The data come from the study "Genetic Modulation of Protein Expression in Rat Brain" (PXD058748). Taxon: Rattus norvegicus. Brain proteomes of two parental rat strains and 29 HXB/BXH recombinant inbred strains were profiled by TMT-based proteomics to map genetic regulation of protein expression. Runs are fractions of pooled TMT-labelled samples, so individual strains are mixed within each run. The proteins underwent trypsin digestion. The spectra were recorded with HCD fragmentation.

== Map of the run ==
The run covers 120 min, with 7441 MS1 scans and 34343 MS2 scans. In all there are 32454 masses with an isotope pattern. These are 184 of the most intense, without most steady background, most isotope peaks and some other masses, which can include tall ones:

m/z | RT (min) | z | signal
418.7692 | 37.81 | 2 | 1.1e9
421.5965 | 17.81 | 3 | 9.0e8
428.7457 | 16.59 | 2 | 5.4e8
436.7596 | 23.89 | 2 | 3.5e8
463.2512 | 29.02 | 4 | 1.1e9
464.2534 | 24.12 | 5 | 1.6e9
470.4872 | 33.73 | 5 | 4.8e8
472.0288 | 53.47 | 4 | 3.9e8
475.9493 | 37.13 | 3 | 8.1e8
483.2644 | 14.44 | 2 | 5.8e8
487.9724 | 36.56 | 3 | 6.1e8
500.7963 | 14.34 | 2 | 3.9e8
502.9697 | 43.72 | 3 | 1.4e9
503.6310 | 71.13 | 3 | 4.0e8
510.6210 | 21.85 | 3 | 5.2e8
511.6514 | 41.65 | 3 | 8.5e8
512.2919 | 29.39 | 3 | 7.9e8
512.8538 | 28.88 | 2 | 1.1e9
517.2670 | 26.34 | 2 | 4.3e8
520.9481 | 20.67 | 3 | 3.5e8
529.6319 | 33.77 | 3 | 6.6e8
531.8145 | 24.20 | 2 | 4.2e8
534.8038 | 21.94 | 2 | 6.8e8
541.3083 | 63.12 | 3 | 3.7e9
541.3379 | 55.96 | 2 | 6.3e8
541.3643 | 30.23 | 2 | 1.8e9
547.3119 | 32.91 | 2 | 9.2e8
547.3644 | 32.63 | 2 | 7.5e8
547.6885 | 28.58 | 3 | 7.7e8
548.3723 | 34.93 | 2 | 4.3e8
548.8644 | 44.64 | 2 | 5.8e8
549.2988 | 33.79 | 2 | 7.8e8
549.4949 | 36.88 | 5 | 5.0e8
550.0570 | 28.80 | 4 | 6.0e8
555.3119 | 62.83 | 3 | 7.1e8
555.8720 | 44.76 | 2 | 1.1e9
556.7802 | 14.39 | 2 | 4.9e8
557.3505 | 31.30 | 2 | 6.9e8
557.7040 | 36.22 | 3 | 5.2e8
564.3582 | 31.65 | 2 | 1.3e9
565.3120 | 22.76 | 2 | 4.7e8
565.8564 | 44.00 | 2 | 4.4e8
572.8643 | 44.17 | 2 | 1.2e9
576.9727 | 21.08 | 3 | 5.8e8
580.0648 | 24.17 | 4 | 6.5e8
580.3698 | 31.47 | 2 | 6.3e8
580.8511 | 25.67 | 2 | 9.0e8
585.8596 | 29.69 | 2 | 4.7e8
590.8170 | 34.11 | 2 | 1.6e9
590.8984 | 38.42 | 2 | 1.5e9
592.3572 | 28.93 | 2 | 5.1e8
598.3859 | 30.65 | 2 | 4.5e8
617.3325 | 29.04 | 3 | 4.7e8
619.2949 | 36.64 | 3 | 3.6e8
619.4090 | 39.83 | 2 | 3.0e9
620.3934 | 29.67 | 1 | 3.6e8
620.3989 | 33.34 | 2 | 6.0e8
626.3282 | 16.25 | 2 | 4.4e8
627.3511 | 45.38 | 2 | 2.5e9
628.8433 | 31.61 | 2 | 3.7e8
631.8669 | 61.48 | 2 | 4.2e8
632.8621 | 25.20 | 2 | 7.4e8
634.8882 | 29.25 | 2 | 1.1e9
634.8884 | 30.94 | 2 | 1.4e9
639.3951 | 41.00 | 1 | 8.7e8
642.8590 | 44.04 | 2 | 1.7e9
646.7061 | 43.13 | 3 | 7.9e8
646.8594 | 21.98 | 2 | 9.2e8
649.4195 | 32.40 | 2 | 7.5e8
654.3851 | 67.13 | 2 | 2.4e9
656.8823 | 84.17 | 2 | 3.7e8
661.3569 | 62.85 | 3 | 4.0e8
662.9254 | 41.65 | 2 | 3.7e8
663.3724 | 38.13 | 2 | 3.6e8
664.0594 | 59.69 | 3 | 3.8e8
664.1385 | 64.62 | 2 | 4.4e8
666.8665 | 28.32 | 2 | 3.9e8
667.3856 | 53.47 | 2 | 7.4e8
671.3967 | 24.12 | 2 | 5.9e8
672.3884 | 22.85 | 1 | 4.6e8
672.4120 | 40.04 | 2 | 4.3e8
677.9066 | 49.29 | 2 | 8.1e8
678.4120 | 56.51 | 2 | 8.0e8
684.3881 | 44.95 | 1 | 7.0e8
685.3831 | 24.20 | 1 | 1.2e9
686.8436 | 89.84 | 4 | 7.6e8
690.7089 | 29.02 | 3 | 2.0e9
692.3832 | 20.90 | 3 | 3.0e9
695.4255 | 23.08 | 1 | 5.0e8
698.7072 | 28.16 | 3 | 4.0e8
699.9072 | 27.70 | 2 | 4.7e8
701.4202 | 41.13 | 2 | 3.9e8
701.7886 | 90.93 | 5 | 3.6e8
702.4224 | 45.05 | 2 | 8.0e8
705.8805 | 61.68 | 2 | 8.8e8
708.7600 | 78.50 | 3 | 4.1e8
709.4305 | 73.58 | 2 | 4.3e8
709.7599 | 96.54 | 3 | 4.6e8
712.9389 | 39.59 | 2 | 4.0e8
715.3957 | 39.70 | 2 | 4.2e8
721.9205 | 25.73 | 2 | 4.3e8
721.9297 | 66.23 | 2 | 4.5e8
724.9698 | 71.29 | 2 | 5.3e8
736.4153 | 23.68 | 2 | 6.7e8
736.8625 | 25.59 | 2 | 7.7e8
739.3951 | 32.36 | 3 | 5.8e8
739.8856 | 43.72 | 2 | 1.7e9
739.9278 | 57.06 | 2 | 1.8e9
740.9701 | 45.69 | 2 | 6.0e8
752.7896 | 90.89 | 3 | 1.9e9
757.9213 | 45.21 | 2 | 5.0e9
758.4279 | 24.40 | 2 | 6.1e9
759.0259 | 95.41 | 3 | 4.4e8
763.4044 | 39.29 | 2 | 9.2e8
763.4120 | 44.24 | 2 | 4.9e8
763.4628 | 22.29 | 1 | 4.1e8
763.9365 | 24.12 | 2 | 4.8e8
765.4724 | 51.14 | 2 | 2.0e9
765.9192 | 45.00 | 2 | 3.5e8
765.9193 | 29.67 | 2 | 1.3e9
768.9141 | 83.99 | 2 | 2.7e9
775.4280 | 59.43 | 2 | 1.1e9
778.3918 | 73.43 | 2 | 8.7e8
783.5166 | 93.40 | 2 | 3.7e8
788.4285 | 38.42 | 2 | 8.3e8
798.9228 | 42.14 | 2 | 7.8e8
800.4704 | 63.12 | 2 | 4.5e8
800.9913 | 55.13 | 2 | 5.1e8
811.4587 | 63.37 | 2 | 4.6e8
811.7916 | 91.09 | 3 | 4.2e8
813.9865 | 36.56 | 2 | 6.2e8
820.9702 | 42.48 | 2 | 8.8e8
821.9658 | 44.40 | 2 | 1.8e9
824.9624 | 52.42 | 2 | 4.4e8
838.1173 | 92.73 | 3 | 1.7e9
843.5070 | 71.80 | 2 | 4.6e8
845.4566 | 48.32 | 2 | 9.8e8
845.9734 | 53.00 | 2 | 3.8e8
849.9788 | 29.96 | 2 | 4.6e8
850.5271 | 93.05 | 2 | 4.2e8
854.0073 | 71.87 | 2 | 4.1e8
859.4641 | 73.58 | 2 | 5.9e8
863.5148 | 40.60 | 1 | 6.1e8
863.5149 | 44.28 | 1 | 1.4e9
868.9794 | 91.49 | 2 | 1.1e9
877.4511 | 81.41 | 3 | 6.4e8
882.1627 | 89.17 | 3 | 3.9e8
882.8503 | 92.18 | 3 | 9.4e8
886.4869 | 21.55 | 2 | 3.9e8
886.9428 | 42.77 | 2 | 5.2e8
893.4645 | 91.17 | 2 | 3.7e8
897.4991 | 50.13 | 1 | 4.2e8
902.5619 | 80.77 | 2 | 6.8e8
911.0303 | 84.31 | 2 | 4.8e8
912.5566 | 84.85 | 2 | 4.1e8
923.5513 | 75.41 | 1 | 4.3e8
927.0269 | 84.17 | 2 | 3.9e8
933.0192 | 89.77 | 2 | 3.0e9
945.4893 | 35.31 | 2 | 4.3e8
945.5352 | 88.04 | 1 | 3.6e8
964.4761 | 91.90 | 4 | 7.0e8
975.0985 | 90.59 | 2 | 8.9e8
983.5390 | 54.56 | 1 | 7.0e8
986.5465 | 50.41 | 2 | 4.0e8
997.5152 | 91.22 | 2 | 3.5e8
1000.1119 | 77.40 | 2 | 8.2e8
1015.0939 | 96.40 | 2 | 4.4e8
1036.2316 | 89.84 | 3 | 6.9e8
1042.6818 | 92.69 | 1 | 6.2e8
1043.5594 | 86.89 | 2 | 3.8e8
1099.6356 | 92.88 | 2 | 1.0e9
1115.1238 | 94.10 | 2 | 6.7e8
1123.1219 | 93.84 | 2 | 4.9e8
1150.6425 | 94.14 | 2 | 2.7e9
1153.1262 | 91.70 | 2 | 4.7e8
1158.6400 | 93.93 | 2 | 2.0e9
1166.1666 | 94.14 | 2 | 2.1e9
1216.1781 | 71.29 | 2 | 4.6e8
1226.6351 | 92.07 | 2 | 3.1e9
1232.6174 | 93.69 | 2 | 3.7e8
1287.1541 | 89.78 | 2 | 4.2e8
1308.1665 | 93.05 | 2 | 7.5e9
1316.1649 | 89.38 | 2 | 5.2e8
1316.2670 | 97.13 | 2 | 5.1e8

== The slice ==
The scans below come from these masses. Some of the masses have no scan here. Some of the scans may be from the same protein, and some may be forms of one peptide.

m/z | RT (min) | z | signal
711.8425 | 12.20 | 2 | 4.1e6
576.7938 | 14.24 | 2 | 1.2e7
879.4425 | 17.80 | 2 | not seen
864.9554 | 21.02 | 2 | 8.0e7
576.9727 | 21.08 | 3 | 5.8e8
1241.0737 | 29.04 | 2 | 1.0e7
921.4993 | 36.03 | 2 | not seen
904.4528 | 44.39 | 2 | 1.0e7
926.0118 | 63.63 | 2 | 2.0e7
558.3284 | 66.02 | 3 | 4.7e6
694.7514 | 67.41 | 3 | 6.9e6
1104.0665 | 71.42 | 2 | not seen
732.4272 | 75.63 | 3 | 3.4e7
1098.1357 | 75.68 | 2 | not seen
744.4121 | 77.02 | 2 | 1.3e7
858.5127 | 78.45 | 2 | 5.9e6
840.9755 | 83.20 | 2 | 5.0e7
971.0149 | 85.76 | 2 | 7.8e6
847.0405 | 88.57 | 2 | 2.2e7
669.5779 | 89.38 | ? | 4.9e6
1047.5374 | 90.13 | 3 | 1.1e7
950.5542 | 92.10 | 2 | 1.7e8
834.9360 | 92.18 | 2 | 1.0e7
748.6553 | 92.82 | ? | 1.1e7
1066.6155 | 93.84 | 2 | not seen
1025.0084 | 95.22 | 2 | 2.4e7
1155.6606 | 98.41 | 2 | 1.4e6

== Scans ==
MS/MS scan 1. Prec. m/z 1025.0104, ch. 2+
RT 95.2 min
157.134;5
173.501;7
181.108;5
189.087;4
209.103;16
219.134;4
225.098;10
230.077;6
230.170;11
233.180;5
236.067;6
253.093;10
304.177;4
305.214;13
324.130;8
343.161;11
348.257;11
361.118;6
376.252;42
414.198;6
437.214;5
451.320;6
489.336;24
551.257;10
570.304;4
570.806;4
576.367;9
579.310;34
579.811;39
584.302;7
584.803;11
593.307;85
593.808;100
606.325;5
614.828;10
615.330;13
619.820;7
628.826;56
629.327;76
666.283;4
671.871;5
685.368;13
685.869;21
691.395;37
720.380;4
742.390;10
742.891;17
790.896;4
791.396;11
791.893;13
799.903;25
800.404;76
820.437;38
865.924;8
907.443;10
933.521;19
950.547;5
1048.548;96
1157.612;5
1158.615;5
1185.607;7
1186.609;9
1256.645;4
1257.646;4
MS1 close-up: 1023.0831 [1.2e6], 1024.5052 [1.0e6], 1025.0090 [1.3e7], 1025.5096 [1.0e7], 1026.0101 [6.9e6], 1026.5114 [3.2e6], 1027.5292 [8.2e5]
Putative peptide: (tmtpro)-AISDELDHALNDMTSI
Match confidence: 99%
From: RCG62531, isoform CRA_d (rCG_62531, A6J6J9)
Identified fragments:
- y2, 219.13
- b1, 376.25
- b2, 489.34
- b3, 576.37
- b4, 691.40
- b5, 820.44
- b6, 933.52
- b7, 1048.55
- b8, 1185.61
- b8^2+, 593.31
- b9, 1256.65
- b9^2+, 628.83
- b10^2+, 685.37
- b11^2+, 742.39
- b12^2+, 799.90
- b8-H2O^2+, 584.30
- b9-H2O^2+, 619.82
- b12-H2O^2+, 790.90
- b12-NH3^2+, 791.40
- a1, 348.26
- a8, 1157.61
- internal HA-CO, 181.11
- internal TS, 189.09
- internal HA, 209.10
- internal DH-CO, 225.10
- internal ND, 230.08
- internal DH, 253.09
- internal DHA, 324.13
- internal LND, 343.16
- internal NDM, 361.12
- internal ALND, 414.20
- internal LDHA, 437.21
- tag ion, 305.21
- b8^2+ 13C, 593.81
- b9^2+ 13C, 629.33
- b10^2+ 13C, 685.87
- b11^2+ 13C, 742.89
- b12-NH3^2+ 13C, 791.89
- a8 13C, 1158.62
- b8 13C, 1186.61
- b9 13C, 1257.65

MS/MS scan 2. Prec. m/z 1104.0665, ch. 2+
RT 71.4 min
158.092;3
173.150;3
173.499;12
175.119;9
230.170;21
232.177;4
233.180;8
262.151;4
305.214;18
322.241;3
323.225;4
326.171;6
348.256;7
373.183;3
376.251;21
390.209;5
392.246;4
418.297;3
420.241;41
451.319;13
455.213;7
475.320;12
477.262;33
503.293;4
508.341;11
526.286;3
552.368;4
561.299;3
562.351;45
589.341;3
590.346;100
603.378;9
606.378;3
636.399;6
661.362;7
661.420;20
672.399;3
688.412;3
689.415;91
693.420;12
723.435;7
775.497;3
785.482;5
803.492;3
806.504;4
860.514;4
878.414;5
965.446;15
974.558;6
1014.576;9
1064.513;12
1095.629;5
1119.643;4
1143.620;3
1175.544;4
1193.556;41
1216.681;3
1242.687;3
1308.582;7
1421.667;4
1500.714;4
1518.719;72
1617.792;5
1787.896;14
Putative peptide: (tmtpro)-DGLVPLDEVSGC(cam)GTLQSR
Match confidence: 99%
From: sphingosine kinase (Sphk2, A6JB73)
Identified fragments:
- y1, 175.12
- y2, 262.15
- y3, 390.21
- y4, 503.29
- y6, 661.36
- y8, 878.41
- y9, 965.45
- y10, 1064.51
- y11, 1193.56
- y12, 1308.58
- y13, 1421.67
- y14, 1518.72
- y15, 1617.79
- y17, 1787.90
- b1, 420.24
- b2, 477.26
- b3, 590.35
- b4, 689.42
- b7, 1014.58
- b8, 1143.62
- b9, 1242.69
- y1-NH3, 158.09
- y3-NH3, 373.18
- y11-H2O, 1175.54
- y14-H2O, 1500.71
- a1, 392.25
- a3, 562.35
- a4, 661.42
- internal PLD, 326.17
- internal PLDE, 455.21
- tag ion, 305.21
Likely co-fragmented peptide: (tmtpro)-AVQSIGNLGQQLGQGK(tmtpro) [z=2] - y1 451.32, b2 475.32, y2 508.34, b3 603.38, y3 636.40, y4 693.42, b5 803.49, y5 806.50, b6 860.51, b7 974.56, y8 1119.64

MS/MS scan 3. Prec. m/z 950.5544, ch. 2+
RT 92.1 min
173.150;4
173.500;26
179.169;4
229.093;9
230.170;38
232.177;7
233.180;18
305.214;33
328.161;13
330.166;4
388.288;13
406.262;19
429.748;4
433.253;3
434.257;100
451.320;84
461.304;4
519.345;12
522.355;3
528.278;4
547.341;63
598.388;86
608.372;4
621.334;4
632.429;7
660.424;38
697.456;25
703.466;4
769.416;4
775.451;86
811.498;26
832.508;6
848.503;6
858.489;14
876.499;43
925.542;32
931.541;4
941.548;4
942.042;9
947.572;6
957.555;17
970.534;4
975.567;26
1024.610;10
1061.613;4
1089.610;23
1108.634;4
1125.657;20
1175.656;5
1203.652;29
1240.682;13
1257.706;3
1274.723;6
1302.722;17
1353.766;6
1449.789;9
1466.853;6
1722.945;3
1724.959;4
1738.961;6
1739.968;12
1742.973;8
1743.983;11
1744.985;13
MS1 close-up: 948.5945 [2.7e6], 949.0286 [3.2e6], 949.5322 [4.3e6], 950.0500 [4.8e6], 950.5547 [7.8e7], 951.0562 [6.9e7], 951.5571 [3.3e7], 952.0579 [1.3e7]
Putative peptide: (tmtpro)-ELLDTVNNVFK(tmtpro)
Match confidence: 99%
From: Programmed cell death protein 10 (Pdcd10, Q6NX65)
Identified fragments:
- y1, 451.32
- y2, 598.39
- y3, 697.46
- y4, 811.50
- y5, 925.54
- y6, 1024.61
- y7, 1125.66
- y8, 1240.68
- y9, 1353.77
- y10, 1466.85
- b1, 434.26
- b2, 547.34
- b3, 660.42
- b4, 775.45
- b5, 876.50
- b6, 975.57
- b7, 1089.61
- b8, 1203.65
- b9, 1302.72
- b10, 1449.79
- y7-NH3, 1108.63
- b5-H2O, 858.49
- b6-H2O, 957.56
- a1, 406.26
- a2, 519.35
- a3, 632.43
- a5, 848.50
- a6, 947.57
- a7, 1061.61
- a8, 1175.66
- a9, 1274.72
- precursor-H2O^2+, 941.55
- precursor-NH3^2+, 942.04
- internal NN, 229.09
- internal VNN, 328.16
- internal LDT, 330.17
- tag ion, 305.21

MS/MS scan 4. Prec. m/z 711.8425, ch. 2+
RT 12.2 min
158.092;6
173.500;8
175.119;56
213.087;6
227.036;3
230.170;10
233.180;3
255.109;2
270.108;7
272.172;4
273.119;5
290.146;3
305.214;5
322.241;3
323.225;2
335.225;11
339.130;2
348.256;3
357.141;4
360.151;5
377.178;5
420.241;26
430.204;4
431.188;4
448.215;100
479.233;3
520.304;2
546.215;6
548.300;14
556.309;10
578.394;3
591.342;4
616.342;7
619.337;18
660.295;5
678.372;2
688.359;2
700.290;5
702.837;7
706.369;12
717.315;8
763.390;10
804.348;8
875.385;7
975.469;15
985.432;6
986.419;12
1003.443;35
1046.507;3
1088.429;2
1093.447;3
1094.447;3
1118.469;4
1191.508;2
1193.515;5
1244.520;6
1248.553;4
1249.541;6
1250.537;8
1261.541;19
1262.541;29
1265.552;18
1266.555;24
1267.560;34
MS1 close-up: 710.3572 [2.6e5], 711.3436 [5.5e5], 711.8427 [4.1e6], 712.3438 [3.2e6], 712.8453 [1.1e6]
Putative peptide: (tmtpro)-DQASGPDASDR
Match confidence: 99%
From: Protein phosphatase 1, regulatory subunit 3F (Ppp1r3f, A0A8I6AHW4)
Identified fragments:
- y1, 175.12
- y2, 290.15
- y3, 377.18
- y4, 448.22
- y6, 660.30
- y7, 717.32
- y8, 804.35
- y9, 875.39
- y10, 1003.44
- b1, 420.24
- b2, 548.30
- b3, 619.34
- b4, 706.37
- b5, 763.39
- b7, 975.47
- b8, 1046.51
- y1-NH3, 158.09
- y2-NH3, 273.12
- y3-NH3, 360.15
- y4-H2O, 430.20
- y4-NH3, 431.19
- y5-NH3, 546.22
- y7-NH3, 700.29
- y10-H2O, 985.43
- y10-NH3, 986.42
- b4-H2O, 688.36
- a2, 520.30
- a3, 591.34
- a4, 678.37
- precursor-H2O^2+, 702.84
- internal PD, 213.09
- internal GPD, 270.11
- internal SGPD, 357.14
- tag ion, 305.21

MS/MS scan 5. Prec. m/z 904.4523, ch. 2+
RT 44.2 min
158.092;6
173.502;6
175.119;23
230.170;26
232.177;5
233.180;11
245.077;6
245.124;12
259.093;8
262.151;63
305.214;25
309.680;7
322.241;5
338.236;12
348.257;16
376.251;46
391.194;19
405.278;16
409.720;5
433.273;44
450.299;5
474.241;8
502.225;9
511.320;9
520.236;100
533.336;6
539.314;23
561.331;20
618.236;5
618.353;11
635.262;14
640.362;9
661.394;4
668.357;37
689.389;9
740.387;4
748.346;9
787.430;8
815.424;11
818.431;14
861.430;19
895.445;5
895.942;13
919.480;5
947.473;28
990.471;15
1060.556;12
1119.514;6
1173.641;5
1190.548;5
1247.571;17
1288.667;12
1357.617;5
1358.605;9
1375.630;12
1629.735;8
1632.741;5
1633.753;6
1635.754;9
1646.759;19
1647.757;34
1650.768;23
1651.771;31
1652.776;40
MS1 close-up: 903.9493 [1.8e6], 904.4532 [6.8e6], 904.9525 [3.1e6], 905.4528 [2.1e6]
Putative peptide: (tmtpro)-QQGAEELLDEESR
Match confidence: 99%
From: Coiled-coil domain-containing protein 93 (Ccdc93, Q5BJT7)
Identified fragments:
- y1, 175.12
- y2, 262.15
- y3, 391.19
- y4, 520.24
- y5, 635.26
- y6, 748.35
- y7, 861.43
- y8, 990.47
- y9, 1119.51
- y10, 1190.55
- y11, 1247.57
- y12, 1375.63
- b1, 433.27
- b2, 561.33
- b3, 618.35
- b4, 689.39
- b5, 818.43
- b6, 947.47
- b7, 1060.56
- b8, 1173.64
- b9, 1288.67
- y1-NH3, 158.09
- y2-NH3, 245.12
- y4-H2O, 502.23
- y5-NH3, 618.24
- y12-H2O, 1357.62
- y12-NH3, 1358.61
- a1, 405.28
- a2, 533.34
- a4, 661.39
- a6, 919.48
- precursor-H2O^2+, 895.45
- precursor-NH3^2+, 895.94
- internal DE, 245.08
- internal EE, 259.09
- tag ion, 305.21

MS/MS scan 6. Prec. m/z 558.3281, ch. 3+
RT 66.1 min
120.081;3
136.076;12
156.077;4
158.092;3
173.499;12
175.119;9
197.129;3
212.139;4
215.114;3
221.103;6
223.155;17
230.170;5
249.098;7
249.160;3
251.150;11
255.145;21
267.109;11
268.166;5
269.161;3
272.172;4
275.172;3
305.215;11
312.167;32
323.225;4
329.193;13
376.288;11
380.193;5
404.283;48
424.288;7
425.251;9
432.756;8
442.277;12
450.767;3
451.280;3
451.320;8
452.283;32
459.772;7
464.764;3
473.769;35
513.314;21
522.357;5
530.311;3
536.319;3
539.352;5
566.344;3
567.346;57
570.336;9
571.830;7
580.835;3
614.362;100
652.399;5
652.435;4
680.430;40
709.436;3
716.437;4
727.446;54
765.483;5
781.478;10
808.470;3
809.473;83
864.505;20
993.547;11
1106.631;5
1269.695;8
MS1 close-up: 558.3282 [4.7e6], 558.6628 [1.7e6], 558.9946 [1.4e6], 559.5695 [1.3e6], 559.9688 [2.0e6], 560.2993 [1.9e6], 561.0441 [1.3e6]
Putative peptide: (tmtpro)-VYLEHITAIGPR
Match confidence: 99%
From: Endoplasmic reticulum metallopeptidase 1 (Ermp1, Q6UPR8)
Identified fragments:
- y1, 175.12
- y2, 272.17
- y3, 329.19
- y4, 442.28
- y5, 513.31
- y6, 614.36
- y7, 727.45
- y8, 864.51
- y8^2+, 432.76
- y9, 993.55
- y10, 1106.63
- y11, 1269.70
- b1, 404.28
- b2, 567.35
- b3, 680.43
- b4, 809.47
- b5^2+, 473.77
- b6^2+, 530.31
- b7^2+, 580.84
- y1-NH3, 158.09
- y2-NH3, 255.15
- y3-NH3, 312.17
- y4-NH3, 425.25
- y7-H2O, 709.44
- b5-H2O^2+, 464.76
- b7-H2O^2+, 571.83
- a1, 376.29
- a2, 539.35
- a3, 652.44
- a4, 781.48
- internal HI-CO, 223.16
- internal EH-H2O, 249.10
- internal HI, 251.15
- internal EH, 267.11
- internal IGP, 268.17
- internal LEH, 380.19
- imm. Y, 136.08
- tag ion, 305.22

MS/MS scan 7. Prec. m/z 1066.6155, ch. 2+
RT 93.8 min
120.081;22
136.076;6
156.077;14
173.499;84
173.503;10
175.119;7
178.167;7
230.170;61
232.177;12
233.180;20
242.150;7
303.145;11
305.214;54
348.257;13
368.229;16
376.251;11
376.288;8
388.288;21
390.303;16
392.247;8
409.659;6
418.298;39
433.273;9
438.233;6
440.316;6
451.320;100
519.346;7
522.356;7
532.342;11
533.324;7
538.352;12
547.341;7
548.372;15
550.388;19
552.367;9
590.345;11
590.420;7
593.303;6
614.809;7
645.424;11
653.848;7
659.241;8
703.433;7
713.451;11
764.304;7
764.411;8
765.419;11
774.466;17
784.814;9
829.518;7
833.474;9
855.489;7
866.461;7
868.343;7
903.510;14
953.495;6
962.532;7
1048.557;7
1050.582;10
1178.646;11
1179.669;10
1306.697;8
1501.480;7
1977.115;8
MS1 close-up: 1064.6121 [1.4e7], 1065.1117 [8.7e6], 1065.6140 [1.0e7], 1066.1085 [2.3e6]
Putative peptide: (tmtpro)-LNLEEFQQLYVK(tmtpro)
Match confidence: 99%
From: Visinin-like protein 1 (Vsnl1, P62762)
Identified fragments:
- y1, 451.32
- y2, 550.39
- y3, 713.45
- b1, 418.30
- b2, 532.34
- b3, 645.42
- b4, 774.47
- b5, 903.51
- b6, 1050.58
- b7, 1178.65
- b8, 1306.70
- a1, 390.30
- imm. F, 120.08
- imm. Y, 136.08
- tag ion, 305.21

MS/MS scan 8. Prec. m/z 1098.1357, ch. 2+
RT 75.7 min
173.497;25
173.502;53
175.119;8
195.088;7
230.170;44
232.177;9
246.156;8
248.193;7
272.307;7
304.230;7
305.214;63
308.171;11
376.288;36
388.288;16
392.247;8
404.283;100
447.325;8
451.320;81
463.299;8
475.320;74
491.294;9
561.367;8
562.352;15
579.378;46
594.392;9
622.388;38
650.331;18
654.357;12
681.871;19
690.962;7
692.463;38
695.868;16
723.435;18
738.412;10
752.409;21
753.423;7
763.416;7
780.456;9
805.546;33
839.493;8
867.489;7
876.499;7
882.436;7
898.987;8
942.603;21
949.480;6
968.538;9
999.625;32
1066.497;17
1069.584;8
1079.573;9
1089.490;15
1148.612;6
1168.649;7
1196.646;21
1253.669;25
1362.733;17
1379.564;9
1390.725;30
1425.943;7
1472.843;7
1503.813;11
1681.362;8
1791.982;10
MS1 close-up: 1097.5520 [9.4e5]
Putative peptide: (tmtpro)-VAFTGSTEVGHLIQK(tmtpro)
Match confidence: 99%
From: Aldehyde dehydrogenase X, mitochondrial (Aldh1b1, Q66HF8)
Identified fragments:
- y1, 451.32
- y2, 579.38
- y3, 692.46
- y4, 805.55
- y5, 942.60
- y6, 999.63
- y11, 1472.84
- y14, 1791.98
- b1, 404.28
- b2, 475.32
- b3, 622.39
- b4, 723.44
- b5, 780.46
- b6, 867.49
- b7, 968.54
- b9, 1196.65
- b10, 1253.67
- b11, 1390.73
- b11^2+, 695.87
- b12, 1503.81
- b12^2+, 752.41
- y2-H2O, 561.37
- y2-NH3, 562.35
- b8-H2O, 1079.57
- a1, 376.29
- a2, 447.33
- a3, 594.39
- a6, 839.49
- a9, 1168.65
- a11, 1362.73
- internal GH, 195.09
- internal GHL, 308.17
- tag ion, 305.21

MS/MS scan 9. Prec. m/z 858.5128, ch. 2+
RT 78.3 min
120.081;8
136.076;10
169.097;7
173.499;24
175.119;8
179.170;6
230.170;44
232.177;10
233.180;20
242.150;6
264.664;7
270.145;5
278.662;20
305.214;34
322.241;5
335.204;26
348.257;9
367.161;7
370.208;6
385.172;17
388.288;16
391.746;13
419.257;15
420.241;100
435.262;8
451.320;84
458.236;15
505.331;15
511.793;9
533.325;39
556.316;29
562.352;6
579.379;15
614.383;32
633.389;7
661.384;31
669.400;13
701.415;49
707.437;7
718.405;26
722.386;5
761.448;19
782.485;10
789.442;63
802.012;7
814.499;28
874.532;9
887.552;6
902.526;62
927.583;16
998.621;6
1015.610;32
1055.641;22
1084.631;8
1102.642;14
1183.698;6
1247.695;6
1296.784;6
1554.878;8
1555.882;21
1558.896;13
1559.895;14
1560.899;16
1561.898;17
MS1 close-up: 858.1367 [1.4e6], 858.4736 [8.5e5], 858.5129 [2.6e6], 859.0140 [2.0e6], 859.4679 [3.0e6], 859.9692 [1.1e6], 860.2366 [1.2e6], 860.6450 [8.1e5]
Putative peptide: (tmtpro)-DIQGALLSYK(tmtpro)
Match confidence: 99%
From: Exocyst complex component 8 (Exoc8, O54924)
Identified fragments:
- y1, 451.32
- y2, 614.38
- y3, 701.42
- y4, 814.50
- y5, 927.58
- y6, 998.62
- y7, 1055.64
- y8, 1183.70
- y9, 1296.78
- b1, 420.24
- b2, 533.33
- b3, 661.38
- b4, 718.41
- b5, 789.44
- b6, 902.53
- b7, 1015.61
- b8, 1102.64
- b8-H2O, 1084.63
- b9-H2O, 1247.70
- a2, 505.33
- a3, 633.39
- a5, 761.45
- a6, 874.53
- internal IQ, 242.15
- internal IQGA, 370.21
- imm. Y, 136.08
- tag ion, 305.21

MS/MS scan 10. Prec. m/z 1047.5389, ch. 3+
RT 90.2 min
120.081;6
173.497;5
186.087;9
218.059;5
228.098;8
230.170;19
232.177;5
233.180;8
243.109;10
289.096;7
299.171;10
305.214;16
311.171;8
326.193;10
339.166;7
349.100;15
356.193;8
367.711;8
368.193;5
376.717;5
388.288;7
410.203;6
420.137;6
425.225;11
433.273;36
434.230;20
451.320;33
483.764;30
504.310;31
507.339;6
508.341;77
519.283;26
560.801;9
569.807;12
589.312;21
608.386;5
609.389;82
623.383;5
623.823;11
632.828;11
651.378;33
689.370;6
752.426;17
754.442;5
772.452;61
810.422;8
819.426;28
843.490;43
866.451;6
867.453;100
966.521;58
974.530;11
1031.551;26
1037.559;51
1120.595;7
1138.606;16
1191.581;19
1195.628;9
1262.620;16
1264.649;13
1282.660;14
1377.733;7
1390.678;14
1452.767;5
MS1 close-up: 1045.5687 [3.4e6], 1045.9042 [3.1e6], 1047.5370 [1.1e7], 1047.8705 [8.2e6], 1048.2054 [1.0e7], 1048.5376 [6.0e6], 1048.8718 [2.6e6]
Putative peptide: (tmtpro)-QAFTDVATGSLGQGLGAAC(cam)GMAYTGK(tmtpro)
Match confidence: 99%
From: Transketolase (Tkt, P50137)
Identified fragments:
- y1, 451.32
- y2, 508.34
- y3, 609.39
- y4, 772.45
- y5, 843.49
- y6, 974.53
- y7, 1031.55
- y8, 1191.58
- y9, 1262.62
- y11, 1390.68
- b1, 433.27
- b2, 504.31
- b3, 651.38
- b4, 752.43
- b5, 867.45
- b6, 966.52
- b7, 1037.56
- b8, 1138.61
- b9, 1195.63
- b10, 1282.66
- b12, 1452.77
- y4-H2O, 754.44
- b8-H2O, 1120.60
- b10-H2O, 1264.65
- b11-H2O, 1377.73
- a3, 623.38
- internal GQ, 186.09
- internal C(cam)G, 218.06
- internal GQG, 243.11
- internal AC(cam)G, 289.10
- internal LGQ, 299.17
- internal C(cam)GM, 349.10
- internal LGQG, 356.19
- internal AC(cam)GM, 420.14
- imm. F, 120.08
- tag ion, 305.21

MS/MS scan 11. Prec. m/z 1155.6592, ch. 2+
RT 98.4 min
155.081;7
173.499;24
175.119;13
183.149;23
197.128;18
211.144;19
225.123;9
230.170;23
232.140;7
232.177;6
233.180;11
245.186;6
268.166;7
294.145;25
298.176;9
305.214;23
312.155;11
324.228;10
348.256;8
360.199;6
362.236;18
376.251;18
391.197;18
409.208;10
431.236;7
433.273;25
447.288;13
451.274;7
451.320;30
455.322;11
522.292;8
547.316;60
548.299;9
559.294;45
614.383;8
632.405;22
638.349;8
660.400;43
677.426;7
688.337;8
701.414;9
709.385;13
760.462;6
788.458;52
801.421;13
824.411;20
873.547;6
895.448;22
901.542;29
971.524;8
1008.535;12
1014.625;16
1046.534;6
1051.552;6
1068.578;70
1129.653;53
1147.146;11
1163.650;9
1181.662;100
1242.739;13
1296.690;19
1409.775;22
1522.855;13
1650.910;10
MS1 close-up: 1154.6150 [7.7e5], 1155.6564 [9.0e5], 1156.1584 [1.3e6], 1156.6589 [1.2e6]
Putative peptide: (tmtpro)-GANIQLLDLPGIIEGAAQGR
Match confidence: 99%
From: Developmentally-regulated GTP-binding protein 2 (Drg2, A6HF46)
Identified fragments:
- y1, 175.12
- y2, 232.14
- y3, 360.20
- y4, 431.24
- y6, 559.29
- y7, 688.34
- y8, 801.42
- y10, 971.52
- y11, 1068.58
- y12, 1181.66
- y13, 1296.69
- y14, 1409.78
- y15, 1522.86
- y16, 1650.91
- b1, 362.24
- b2, 433.27
- b3, 547.32
- b4, 660.40
- b5, 788.46
- b6, 901.54
- b7, 1014.63
- b8, 1129.65
- b9, 1242.74
- y11-NH3, 1051.55
- y12-H2O, 1163.65
- a4, 632.41
- a5, 760.46
- a6, 873.55
- precursor-NH3^2+, 1147.15
- internal PG, 155.08
- internal LP-CO, 183.15
- internal LP, 211.14
- internal LPG, 268.17
- tag ion, 305.21

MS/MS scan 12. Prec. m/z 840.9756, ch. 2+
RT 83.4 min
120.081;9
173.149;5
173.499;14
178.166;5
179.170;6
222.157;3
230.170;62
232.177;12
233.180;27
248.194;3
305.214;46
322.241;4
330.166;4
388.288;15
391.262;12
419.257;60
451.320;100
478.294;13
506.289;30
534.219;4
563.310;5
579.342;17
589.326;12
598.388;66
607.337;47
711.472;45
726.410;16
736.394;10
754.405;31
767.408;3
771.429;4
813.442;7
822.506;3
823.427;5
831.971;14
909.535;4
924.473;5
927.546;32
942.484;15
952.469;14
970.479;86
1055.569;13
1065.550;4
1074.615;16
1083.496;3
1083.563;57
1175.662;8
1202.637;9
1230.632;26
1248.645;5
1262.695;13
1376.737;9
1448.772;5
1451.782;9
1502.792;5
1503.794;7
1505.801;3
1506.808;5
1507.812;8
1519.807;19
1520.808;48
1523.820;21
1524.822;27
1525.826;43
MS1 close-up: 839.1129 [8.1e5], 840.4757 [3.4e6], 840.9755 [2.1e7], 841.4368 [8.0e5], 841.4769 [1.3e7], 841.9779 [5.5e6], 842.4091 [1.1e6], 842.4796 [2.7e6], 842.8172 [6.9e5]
Putative peptide: (tmtpro)-NSTFSELFK(tmtpro)
Match confidence: 99%
From: Transketolase (Tkt, P50137)
Identified fragments:
- y1, 451.32
- y2, 598.39
- y3, 711.47
- y5, 927.55
- y6, 1074.62
- y7, 1175.66
- y8, 1262.70
- b1, 419.26
- b2, 506.29
- b3, 607.34
- b4, 754.41
- b6, 970.48
- b7, 1083.56
- b8, 1230.63
- y4-H2O, 822.51
- y5-H2O, 909.54
- b3-H2O, 589.33
- b4-H2O, 736.39
- b5-H2O, 823.43
- b6-H2O, 952.47
- b7-H2O, 1065.55
- a1, 391.26
- a2, 478.29
- a3, 579.34
- a4, 726.41
- a6, 942.48
- a7, 1055.57
- a8, 1202.64
- precursor-H2O^2+, 831.97
- internal SEL, 330.17
- imm. F, 120.08
- tag ion, 305.21

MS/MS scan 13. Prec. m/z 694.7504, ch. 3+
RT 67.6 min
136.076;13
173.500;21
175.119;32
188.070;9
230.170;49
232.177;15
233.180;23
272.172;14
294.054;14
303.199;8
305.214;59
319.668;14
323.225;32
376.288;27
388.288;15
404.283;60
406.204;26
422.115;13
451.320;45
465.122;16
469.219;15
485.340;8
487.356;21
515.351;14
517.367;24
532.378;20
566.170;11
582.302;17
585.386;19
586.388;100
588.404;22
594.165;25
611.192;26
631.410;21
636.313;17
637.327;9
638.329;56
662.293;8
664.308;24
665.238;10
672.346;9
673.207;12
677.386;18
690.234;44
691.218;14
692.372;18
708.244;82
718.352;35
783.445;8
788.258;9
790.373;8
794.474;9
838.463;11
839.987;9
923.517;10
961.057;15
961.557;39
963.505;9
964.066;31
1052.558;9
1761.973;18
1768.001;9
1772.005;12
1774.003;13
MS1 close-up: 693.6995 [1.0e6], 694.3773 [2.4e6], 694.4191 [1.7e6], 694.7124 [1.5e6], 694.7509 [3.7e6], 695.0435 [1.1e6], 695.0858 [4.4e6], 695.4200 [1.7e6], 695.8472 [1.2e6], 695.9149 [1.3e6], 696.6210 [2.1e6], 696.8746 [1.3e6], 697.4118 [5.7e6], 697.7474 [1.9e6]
Putative peptide: (tmtpro)-VINYEEFK(tmtpro)K(tmtpro)
Match confidence: 99%
From: Tubulin polymerization-promoting protein family member 3 (Tppp3, Q5PPN5)
Identified fragments:
- y1, 451.32
- y7^2+, 783.45
- y8^2+, 839.99
- b1, 404.28
- b2, 517.37
- b3, 631.41
- b4, 794.47
- b5, 923.52
- b6, 1052.56
- a1, 376.29
- imm. Y, 136.08
- tag ion, 305.21

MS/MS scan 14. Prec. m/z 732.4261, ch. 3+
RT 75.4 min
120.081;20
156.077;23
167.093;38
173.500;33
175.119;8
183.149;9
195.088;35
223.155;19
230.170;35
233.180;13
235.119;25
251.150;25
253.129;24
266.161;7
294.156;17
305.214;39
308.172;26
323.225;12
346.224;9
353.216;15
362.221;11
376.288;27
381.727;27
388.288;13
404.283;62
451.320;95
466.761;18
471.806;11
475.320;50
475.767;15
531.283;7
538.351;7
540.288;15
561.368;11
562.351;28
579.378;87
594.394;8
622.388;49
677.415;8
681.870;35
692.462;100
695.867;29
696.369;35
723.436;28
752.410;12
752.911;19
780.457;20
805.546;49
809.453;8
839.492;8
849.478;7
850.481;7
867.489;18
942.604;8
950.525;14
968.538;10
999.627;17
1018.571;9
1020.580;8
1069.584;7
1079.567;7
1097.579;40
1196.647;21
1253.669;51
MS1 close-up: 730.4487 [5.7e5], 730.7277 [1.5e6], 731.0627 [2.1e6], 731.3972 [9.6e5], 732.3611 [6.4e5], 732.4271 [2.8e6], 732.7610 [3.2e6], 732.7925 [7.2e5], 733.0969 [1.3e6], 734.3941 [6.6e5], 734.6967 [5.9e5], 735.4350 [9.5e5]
Same neutral mass as scan 8, in a different charge state and at about the same time. The peaks in common include scan 8's b11^2+, b12^2+, y1, y2, y3, y4, y5 and y6.
Putative peptide: (tmtpro)-VAFTGSTEVGHLIQK(tmtpro)
Match confidence: 99%
From: Aldehyde dehydrogenase X, mitochondrial (Aldh1b1, Q66HF8)
Identified fragments:
- y1, 451.32
- y2, 579.38
- y3, 692.46
- y4, 805.55
- y5, 942.60
- y5^2+, 471.81
- y6, 999.63
- b1, 404.28
- b2, 475.32
- b3, 622.39
- b4, 723.44
- b5, 780.46
- b6, 867.49
- b7, 968.54
- b8, 1097.58
- b9, 1196.65
- b10, 1253.67
- b11^2+, 695.87
- b12^2+, 752.41
- y2-H2O, 561.37
- y2-NH3, 562.35
- b6-H2O, 849.48
- b7-H2O, 950.53
- b8-H2O, 1079.57
- a1, 376.29
- a3, 594.39
- a6, 839.49
- a8, 1069.58
- internal GH-CO, 167.09
- internal GH, 195.09
- internal HL-CO, 223.16
- internal HL, 251.15
- internal VGH, 294.16
- internal GHL, 308.17
- imm. F, 120.08
- tag ion, 305.21
- b11^2+ 13C, 696.37
- b12^2+ 13C, 752.91
- b6-H2O 13C, 850.48

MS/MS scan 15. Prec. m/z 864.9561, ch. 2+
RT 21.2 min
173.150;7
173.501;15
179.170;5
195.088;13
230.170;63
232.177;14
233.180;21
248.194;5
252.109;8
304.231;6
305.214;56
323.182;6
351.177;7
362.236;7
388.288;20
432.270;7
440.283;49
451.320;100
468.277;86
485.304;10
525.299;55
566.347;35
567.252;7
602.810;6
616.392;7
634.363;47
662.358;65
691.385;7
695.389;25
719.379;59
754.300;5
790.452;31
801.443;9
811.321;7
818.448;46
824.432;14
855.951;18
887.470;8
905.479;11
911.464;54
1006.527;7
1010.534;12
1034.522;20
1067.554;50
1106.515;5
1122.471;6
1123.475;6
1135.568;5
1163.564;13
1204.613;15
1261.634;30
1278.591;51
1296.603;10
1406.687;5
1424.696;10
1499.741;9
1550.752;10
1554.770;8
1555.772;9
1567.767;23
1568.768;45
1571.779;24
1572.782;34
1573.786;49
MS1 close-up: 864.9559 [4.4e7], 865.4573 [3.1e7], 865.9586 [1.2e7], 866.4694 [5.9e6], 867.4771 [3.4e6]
Putative peptide: (tmtpro)-YGHGVSEEDK(tmtpro)
Match confidence: 99%
From: Contactin-1 (Cntn1, Q63198)
Identified fragments:
- y1, 451.32
- y2, 566.35
- y3, 695.39
- y4, 824.43
- y5, 911.46
- y6, 1010.53
- y7, 1067.55
- y8, 1204.61
- y8^2+, 602.81
- y9, 1261.63
- b1, 468.28
- b2, 525.30
- b3, 662.36
- b4, 719.38
- b5, 818.45
- b6, 905.48
- b7, 1034.52
- b8, 1163.56
- b9, 1278.59
- b6-H2O, 887.47
- a1, 440.28
- a3, 634.36
- a4, 691.39
- a5, 790.45
- a7, 1006.53
- a8, 1135.57
- precursor-H2O^2+, 855.95
- internal GH, 195.09
- internal GHG, 252.11
- internal GHGV, 351.18
- tag ion, 305.21

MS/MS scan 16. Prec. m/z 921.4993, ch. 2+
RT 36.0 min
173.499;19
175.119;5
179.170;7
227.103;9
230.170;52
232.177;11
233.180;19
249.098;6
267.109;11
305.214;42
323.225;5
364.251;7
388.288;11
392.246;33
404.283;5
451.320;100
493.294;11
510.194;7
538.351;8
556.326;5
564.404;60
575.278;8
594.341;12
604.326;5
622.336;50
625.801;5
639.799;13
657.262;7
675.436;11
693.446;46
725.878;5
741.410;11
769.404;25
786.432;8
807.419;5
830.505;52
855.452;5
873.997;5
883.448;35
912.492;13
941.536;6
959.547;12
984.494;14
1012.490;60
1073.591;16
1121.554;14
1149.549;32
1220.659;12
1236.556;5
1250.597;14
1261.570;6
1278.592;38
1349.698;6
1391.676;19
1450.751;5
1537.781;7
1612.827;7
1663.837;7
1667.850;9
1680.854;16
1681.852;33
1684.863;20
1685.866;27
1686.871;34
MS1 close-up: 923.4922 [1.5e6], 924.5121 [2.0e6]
Putative peptide: (tmtpro)-STEFNEHELK(tmtpro)
Match confidence: 99%
From: Visinin-like protein 1 (Vsnl1, P62762)
Identified fragments:
- y1, 451.32
- y2, 564.40
- y3, 693.45
- y4, 830.51
- y5, 959.55
- y6, 1073.59
- y7, 1220.66
- y8, 1349.70
- y9, 1450.75
- y9^2+, 725.88
- b1, 392.25
- b2, 493.29
- b3, 622.34
- b4, 769.40
- b5, 883.45
- b6, 1012.49
- b7, 1149.55
- b7^2+, 575.28
- b8, 1278.59
- b8^2+, 639.80
- b9, 1391.68
- y3-H2O, 675.44
- y5-H2O, 941.54
- b3-H2O, 604.33
- b8-NH3, 1261.57
- a1, 364.25
- a3, 594.34
- a4, 741.41
- a5, 855.45
- a6, 984.49
- a7, 1121.55
- a8, 1250.60
- precursor-H2O^2+, 912.49
- internal EH-H2O, 249.10
- internal EH, 267.11
- internal NEHE, 510.19
- tag ion, 305.21

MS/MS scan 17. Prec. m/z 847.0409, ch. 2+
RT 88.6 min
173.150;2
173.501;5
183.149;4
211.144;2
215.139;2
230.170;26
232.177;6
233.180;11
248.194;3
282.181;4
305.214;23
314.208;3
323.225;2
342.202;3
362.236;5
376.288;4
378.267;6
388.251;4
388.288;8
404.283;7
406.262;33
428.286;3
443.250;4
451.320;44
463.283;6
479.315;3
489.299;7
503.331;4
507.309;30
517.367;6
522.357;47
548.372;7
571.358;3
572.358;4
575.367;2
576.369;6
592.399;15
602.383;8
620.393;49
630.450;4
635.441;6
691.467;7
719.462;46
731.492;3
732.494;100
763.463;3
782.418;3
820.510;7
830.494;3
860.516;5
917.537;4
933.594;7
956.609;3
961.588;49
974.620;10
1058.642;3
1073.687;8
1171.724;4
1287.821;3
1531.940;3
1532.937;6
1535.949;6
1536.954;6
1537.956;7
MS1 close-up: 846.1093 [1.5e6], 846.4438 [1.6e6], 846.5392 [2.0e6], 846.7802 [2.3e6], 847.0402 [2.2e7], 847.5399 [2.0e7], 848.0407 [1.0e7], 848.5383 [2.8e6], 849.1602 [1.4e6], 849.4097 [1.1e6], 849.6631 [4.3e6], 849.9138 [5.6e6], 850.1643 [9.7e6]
Putative peptide: (tmtpro)-TTLVELPIAK(tmtpro)
Match confidence: 99%
From: Protein SON (Son, F1MAQ7)
Identified fragments:
- y1, 451.32
- y2, 522.36
- y3, 635.44
- y4, 732.49
- y6, 974.62
- y7, 1073.69
- y9, 1287.82
- b1, 406.26
- b2, 507.31
- b3, 620.39
- b4, 719.46
- b6, 961.59
- b7, 1058.64
- b8, 1171.72
- y6-H2O, 956.61
- b2-H2O, 489.30
- b3-H2O, 602.38
- b5-H2O, 830.49
- a1, 378.27
- a2, 479.32
- a3, 592.40
- a4, 691.47
- a6, 933.59
- internal LP-CO, 183.15
- internal LP, 211.14
- internal TL, 215.14
- internal PIA, 282.18
- internal TLV, 314.21
- internal LVE, 342.20
- internal TLVE, 443.25
- tag ion, 305.21

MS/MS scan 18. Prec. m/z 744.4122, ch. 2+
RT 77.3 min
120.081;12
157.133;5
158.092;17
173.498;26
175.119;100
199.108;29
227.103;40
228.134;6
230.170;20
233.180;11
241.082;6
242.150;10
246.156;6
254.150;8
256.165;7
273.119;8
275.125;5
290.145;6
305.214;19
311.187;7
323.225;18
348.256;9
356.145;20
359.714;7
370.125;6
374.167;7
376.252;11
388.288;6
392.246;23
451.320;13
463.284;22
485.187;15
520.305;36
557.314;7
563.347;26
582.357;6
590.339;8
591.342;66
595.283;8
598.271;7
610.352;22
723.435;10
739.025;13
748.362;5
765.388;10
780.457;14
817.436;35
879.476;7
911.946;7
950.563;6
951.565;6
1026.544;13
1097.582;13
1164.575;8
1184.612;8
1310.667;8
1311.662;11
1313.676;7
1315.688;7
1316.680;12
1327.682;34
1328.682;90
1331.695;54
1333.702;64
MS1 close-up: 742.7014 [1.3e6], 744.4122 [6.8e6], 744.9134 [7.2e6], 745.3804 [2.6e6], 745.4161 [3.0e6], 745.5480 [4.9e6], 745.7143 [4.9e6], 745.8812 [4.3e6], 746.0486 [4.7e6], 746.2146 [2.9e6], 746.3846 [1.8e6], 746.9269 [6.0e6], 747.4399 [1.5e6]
Putative peptide: (tmtpro)-SAFIGIGFTDR
Match confidence: 99%
From: Adaptin ear-binding coat-associated protein 1 (Necap1, P69682)
Identified fragments:
- y1, 175.12
- y2, 290.15
- y5, 595.28
- y7, 765.39
- b1, 392.25
- b2, 463.28
- b3, 610.35
- b4, 723.44
- b5, 780.46
- b7, 950.56
- y1-NH3, 158.09
- y2-NH3, 273.12
- y3-NH3, 374.17
- y7-NH3, 748.36
- a3, 582.36
- internal GIG, 228.13
- imm. F, 120.08
- tag ion, 305.21
- b7 13C, 951.57

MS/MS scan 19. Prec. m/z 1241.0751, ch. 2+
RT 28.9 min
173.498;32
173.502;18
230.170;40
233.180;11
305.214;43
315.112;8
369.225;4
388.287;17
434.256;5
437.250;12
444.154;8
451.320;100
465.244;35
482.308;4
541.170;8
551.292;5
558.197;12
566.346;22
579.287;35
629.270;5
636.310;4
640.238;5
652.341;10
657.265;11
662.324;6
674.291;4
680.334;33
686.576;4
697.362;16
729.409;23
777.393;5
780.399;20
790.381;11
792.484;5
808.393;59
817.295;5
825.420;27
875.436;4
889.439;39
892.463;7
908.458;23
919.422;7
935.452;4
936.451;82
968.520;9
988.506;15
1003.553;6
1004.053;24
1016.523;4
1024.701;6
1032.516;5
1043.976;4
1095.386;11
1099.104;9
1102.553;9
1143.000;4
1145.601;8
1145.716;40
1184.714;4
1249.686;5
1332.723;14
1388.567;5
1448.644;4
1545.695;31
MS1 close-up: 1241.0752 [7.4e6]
Putative peptide: (tmtpro)-C(cam)NTQQPGC(cam)ENVC(cam)YDK(tmtpro)
Match confidence: 99%
From: Gap junction alpha-1 protein (Gja1, P08050)
Identified fragments:
- y1, 451.32
- y2, 566.35
- y3, 729.41
- y4, 889.44
- y5, 988.51
- y6, 1102.55
- y9, 1448.64
- y10, 1545.70
- b1, 465.24
- b2, 579.29
- b3, 680.33
- b4, 808.39
- b5, 936.45
- b3-H2O, 662.32
- b4-H2O, 790.38
- b5-NH3, 919.42
- a1, 437.25
- a2, 551.29
- a3, 652.34
- a4, 780.40
- a5, 908.46
- internal PGC(cam), 315.11
- internal PGC(cam)E, 444.15
- internal PGC(cam)EN, 558.20
- internal PGC(cam)ENV, 657.27
- tag ion, 305.21

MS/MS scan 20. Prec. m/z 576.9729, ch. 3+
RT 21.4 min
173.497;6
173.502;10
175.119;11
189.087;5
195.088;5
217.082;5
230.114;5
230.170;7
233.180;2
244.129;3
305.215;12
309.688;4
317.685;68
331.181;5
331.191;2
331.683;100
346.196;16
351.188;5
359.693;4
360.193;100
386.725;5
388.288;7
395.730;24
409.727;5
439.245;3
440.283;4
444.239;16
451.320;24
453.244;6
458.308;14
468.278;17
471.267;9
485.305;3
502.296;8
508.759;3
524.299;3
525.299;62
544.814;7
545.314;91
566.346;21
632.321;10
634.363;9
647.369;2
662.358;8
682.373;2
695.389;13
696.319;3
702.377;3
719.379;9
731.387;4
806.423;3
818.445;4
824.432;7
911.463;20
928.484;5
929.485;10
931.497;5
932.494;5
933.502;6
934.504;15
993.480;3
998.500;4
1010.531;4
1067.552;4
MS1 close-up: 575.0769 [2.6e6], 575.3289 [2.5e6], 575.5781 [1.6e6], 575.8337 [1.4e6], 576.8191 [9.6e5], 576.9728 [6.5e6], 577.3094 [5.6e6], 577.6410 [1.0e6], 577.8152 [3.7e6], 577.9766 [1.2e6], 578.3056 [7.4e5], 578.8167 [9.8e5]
The same neutral mass as scan 15, at another charge and at about the same time. The peaks in common include scan 15's b5, y1, y2, y3, y4, y5, y6 and y7.
Putative peptide: (tmtpro)-YGHGVSEEDK(tmtpro)
Match confidence: 99%
From: Contactin-1 (Cntn1, Q63198)
Identified fragments:
- y1, 451.32
- y2, 566.35
- y3, 695.39
- y4, 824.43
- y5, 911.46
- y6, 1010.53
- y7, 1067.55
- b1, 468.28
- b2, 525.30
- b3, 662.36
- b3^2+, 331.68
- b4, 719.38
- b4^2+, 360.19
- b5, 818.45
- b5^2+, 409.73
- b6^2+, 453.24
- y4-H2O, 806.42
- b4-H2O^2+, 351.19
- b6-H2O^2+, 444.24
- b7-H2O^2+, 508.76
- a1, 440.28
- a3, 634.36
- internal SE-CO, 189.09
- internal GH, 195.09
- internal SE, 217.08
- internal GVS, 244.13
- tag ion, 305.22

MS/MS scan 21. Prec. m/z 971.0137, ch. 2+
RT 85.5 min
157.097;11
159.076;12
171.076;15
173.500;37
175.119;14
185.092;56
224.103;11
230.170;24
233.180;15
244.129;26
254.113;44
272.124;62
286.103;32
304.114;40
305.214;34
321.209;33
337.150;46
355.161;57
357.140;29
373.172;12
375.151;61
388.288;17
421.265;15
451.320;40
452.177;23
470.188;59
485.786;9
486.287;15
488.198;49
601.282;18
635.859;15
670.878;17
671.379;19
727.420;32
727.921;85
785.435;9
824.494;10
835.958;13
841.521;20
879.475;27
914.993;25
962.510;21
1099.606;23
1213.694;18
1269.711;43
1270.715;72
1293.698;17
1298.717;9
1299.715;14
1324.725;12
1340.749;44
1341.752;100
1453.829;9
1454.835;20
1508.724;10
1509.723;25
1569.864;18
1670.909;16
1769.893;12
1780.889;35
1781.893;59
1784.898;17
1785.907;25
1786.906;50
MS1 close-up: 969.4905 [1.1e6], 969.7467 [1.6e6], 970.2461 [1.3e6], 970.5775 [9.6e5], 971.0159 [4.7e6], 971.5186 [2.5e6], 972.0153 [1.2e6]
Putative peptide: (ac)-AASTDIAGLEESFRK(tmtpro)
Match confidence: 99%
From: Tubulin polymerization-promoting protein family member 3 (Tppp3, Q5PPN5)
Identified fragments:
- y1, 451.32
- y4, 841.52
- y6, 1099.61
- y8, 1269.71
- y9, 1340.75
- y9^2+, 670.88
- y10, 1453.83
- y10^2+, 727.42
- b2, 185.09
- b3, 272.12
- b4, 373.17
- b5, 488.20
- b6, 601.28
- y4-NH3, 824.49
- b3-H2O, 254.11
- b4-H2O, 355.16
- b5-H2O, 470.19
- a2, 157.10
- a3, 244.13
- precursor-NH3^2+, 962.51
- internal STD-H2O, 286.10
- internal STD, 304.11
- internal ASTD, 375.15
- tag ion, 305.21
- y9^2+ 13C, 671.38

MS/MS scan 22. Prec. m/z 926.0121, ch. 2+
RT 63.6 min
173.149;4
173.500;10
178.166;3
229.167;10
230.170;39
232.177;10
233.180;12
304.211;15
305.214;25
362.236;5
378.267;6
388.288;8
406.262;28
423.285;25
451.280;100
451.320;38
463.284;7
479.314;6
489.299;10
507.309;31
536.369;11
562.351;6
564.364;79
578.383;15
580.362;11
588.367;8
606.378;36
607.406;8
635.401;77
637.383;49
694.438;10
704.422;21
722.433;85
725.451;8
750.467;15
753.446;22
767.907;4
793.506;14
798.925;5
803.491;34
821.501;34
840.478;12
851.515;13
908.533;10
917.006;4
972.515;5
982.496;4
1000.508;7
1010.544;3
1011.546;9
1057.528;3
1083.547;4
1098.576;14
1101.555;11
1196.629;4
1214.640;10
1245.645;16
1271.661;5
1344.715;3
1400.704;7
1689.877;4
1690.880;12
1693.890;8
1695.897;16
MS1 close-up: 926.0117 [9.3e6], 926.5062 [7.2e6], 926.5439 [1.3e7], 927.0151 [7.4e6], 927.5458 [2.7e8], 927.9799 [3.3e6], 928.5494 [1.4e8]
Putative peptide: (tmtpro)-TTVFSC(cam)TLGEK(tmtpro)
Match confidence: 99%
From: Fatty acid-binding protein 5 (Fabp5, P55053)
Identified fragments:
- y1, 451.32
- y2, 580.36
- y3, 637.38
- y4, 750.47
- y5, 851.52
- y6, 1011.55
- y7, 1098.58
- y8, 1245.65
- y9, 1344.72
- b1, 406.26
- b2, 507.31
- b3, 606.38
- b4, 753.45
- b5, 840.48
- b6, 1000.51
- b7, 1101.56
- b8, 1214.64
- b9, 1271.66
- b10, 1400.70
- y2-H2O, 562.35
- b2-H2O, 489.30
- b3-H2O, 588.37
- b6-H2O, 982.50
- b7-H2O, 1083.55
- b8-H2O, 1196.63
- a1, 378.27
- a2, 479.31
- a3, 578.38
- a4, 725.45
- a6, 972.52
- precursor-H2O^2+, 917.01
- tag ion, 305.21

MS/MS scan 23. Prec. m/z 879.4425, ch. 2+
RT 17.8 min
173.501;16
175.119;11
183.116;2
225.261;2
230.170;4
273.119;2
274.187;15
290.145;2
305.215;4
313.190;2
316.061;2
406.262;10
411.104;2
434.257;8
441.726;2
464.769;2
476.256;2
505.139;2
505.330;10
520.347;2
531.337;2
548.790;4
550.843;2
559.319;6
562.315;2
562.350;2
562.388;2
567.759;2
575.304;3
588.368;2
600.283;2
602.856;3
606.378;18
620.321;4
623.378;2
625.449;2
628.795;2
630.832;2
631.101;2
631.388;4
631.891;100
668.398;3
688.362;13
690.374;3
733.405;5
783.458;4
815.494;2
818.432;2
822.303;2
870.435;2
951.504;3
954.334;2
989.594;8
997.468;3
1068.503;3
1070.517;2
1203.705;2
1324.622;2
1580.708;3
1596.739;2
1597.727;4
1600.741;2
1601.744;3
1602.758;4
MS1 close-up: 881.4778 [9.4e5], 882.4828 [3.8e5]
Putative peptide: (tmtpro)-EQQAGHDEGVLDR
Match confidence: 99%
From: receptor protein serine/threonine kinase (Bmpr2, F1LQC5)
Identified fragments:
- y1, 175.12
- y2, 290.15
- y5, 559.32
- y6, 688.36
- y9, 997.47
- y10, 1068.50
- y12, 1324.62
- b1, 434.26
- b2, 562.32
- b3, 690.37
- b5, 818.43
- b7, 1070.52
- b8^2+, 600.28
- b9^2+, 628.80
- y2-NH3, 273.12
- a1, 406.26
- precursor-H2O^2+, 870.44
- tag ion, 305.22

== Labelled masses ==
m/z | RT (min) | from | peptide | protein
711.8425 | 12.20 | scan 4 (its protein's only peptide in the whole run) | (tmtpro)-DQASGPDASDR | Ppp1r3f (rests on one peptide)
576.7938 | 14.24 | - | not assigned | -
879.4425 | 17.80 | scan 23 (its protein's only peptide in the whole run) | (tmtpro)-EQQAGHDEGVLDR | Bmpr2 (rests on one peptide)
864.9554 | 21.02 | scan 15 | (tmtpro)-YGHGVSEEDK(tmtpro) | Cntn1
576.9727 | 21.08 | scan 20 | (tmtpro)-YGHGVSEEDK(tmtpro) | Cntn1
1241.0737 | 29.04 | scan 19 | (tmtpro)-C(cam)NTQQPGC(cam)ENVC(cam)YDK(tmtpro) | Gja1
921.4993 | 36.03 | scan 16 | (tmtpro)-STEFNEHELK(tmtpro) | Vsnl1
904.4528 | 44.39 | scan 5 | (tmtpro)-QQGAEELLDEESR | Ccdc93
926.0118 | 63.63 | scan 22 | (tmtpro)-TTVFSC(cam)TLGEK(tmtpro) | Fabp5
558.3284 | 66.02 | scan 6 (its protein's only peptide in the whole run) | (tmtpro)-VYLEHITAIGPR | Ermp1 (rests on one peptide)
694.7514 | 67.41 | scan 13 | (tmtpro)-VINYEEFK(tmtpro)K(tmtpro) | Tppp3
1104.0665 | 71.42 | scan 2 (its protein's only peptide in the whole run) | (tmtpro)-DGLVPLDEVSGC(cam)GTLQSR | Sphk2 (rests on one peptide)
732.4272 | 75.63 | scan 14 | (tmtpro)-VAFTGSTEVGHLIQK(tmtpro) | Aldh1b1
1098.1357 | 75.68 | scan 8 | (tmtpro)-VAFTGSTEVGHLIQK(tmtpro) | Aldh1b1
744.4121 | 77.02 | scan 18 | (tmtpro)-SAFIGIGFTDR | Necap1
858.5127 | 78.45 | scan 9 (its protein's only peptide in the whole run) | (tmtpro)-DIQGALLSYK(tmtpro) | Exoc8 (rests on one peptide)
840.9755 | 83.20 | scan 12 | (tmtpro)-NSTFSELFK(tmtpro) | Tkt
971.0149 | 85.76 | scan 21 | (ac)-AASTDIAGLEESFRK(tmtpro) | Tppp3
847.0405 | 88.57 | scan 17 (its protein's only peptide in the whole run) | (tmtpro)-TTLVELPIAK(tmtpro) | Son (rests on one peptide)
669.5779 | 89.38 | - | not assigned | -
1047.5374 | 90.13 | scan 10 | (tmtpro)-QAFTDVATGSLGQGLGAAC(cam)GMAYTGK(tmtpro) | Tkt
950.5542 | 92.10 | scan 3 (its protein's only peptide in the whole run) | (tmtpro)-ELLDTVNNVFK(tmtpro) | Pdcd10 (rests on one peptide)
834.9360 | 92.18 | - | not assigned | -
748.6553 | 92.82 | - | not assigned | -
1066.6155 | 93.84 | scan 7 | (tmtpro)-LNLEEFQQLYVK(tmtpro) | Vsnl1
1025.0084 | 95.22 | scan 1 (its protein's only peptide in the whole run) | (tmtpro)-AISDELDHALNDMTSI | RCG62531, isoform CRA_d (A6J6J9) (rests on one peptide)
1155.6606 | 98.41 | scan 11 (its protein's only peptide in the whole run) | (tmtpro)-GANIQLLDLPGIIEGAAQGR | Drg2 (rests on one peptide)

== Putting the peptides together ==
- Scans 7 and 16: 2 peptides of Visinin-like protein 1 (Vsnl1, P62762). These scans cover residues 19-28 and 43-54 of its 191 residues.
- Scans 10 and 12: 2 peptides of Transketolase (Tkt, P50137). These scans cover residues 115-140 and 344-352 of its 623 residues.
- Scans 13 and 21: 2 peptides of Tubulin polymerization-promoting protein family member 3 (Tppp3, Q5PPN5). These scans cover residues 2-16 and 69-77 of its 176 residues.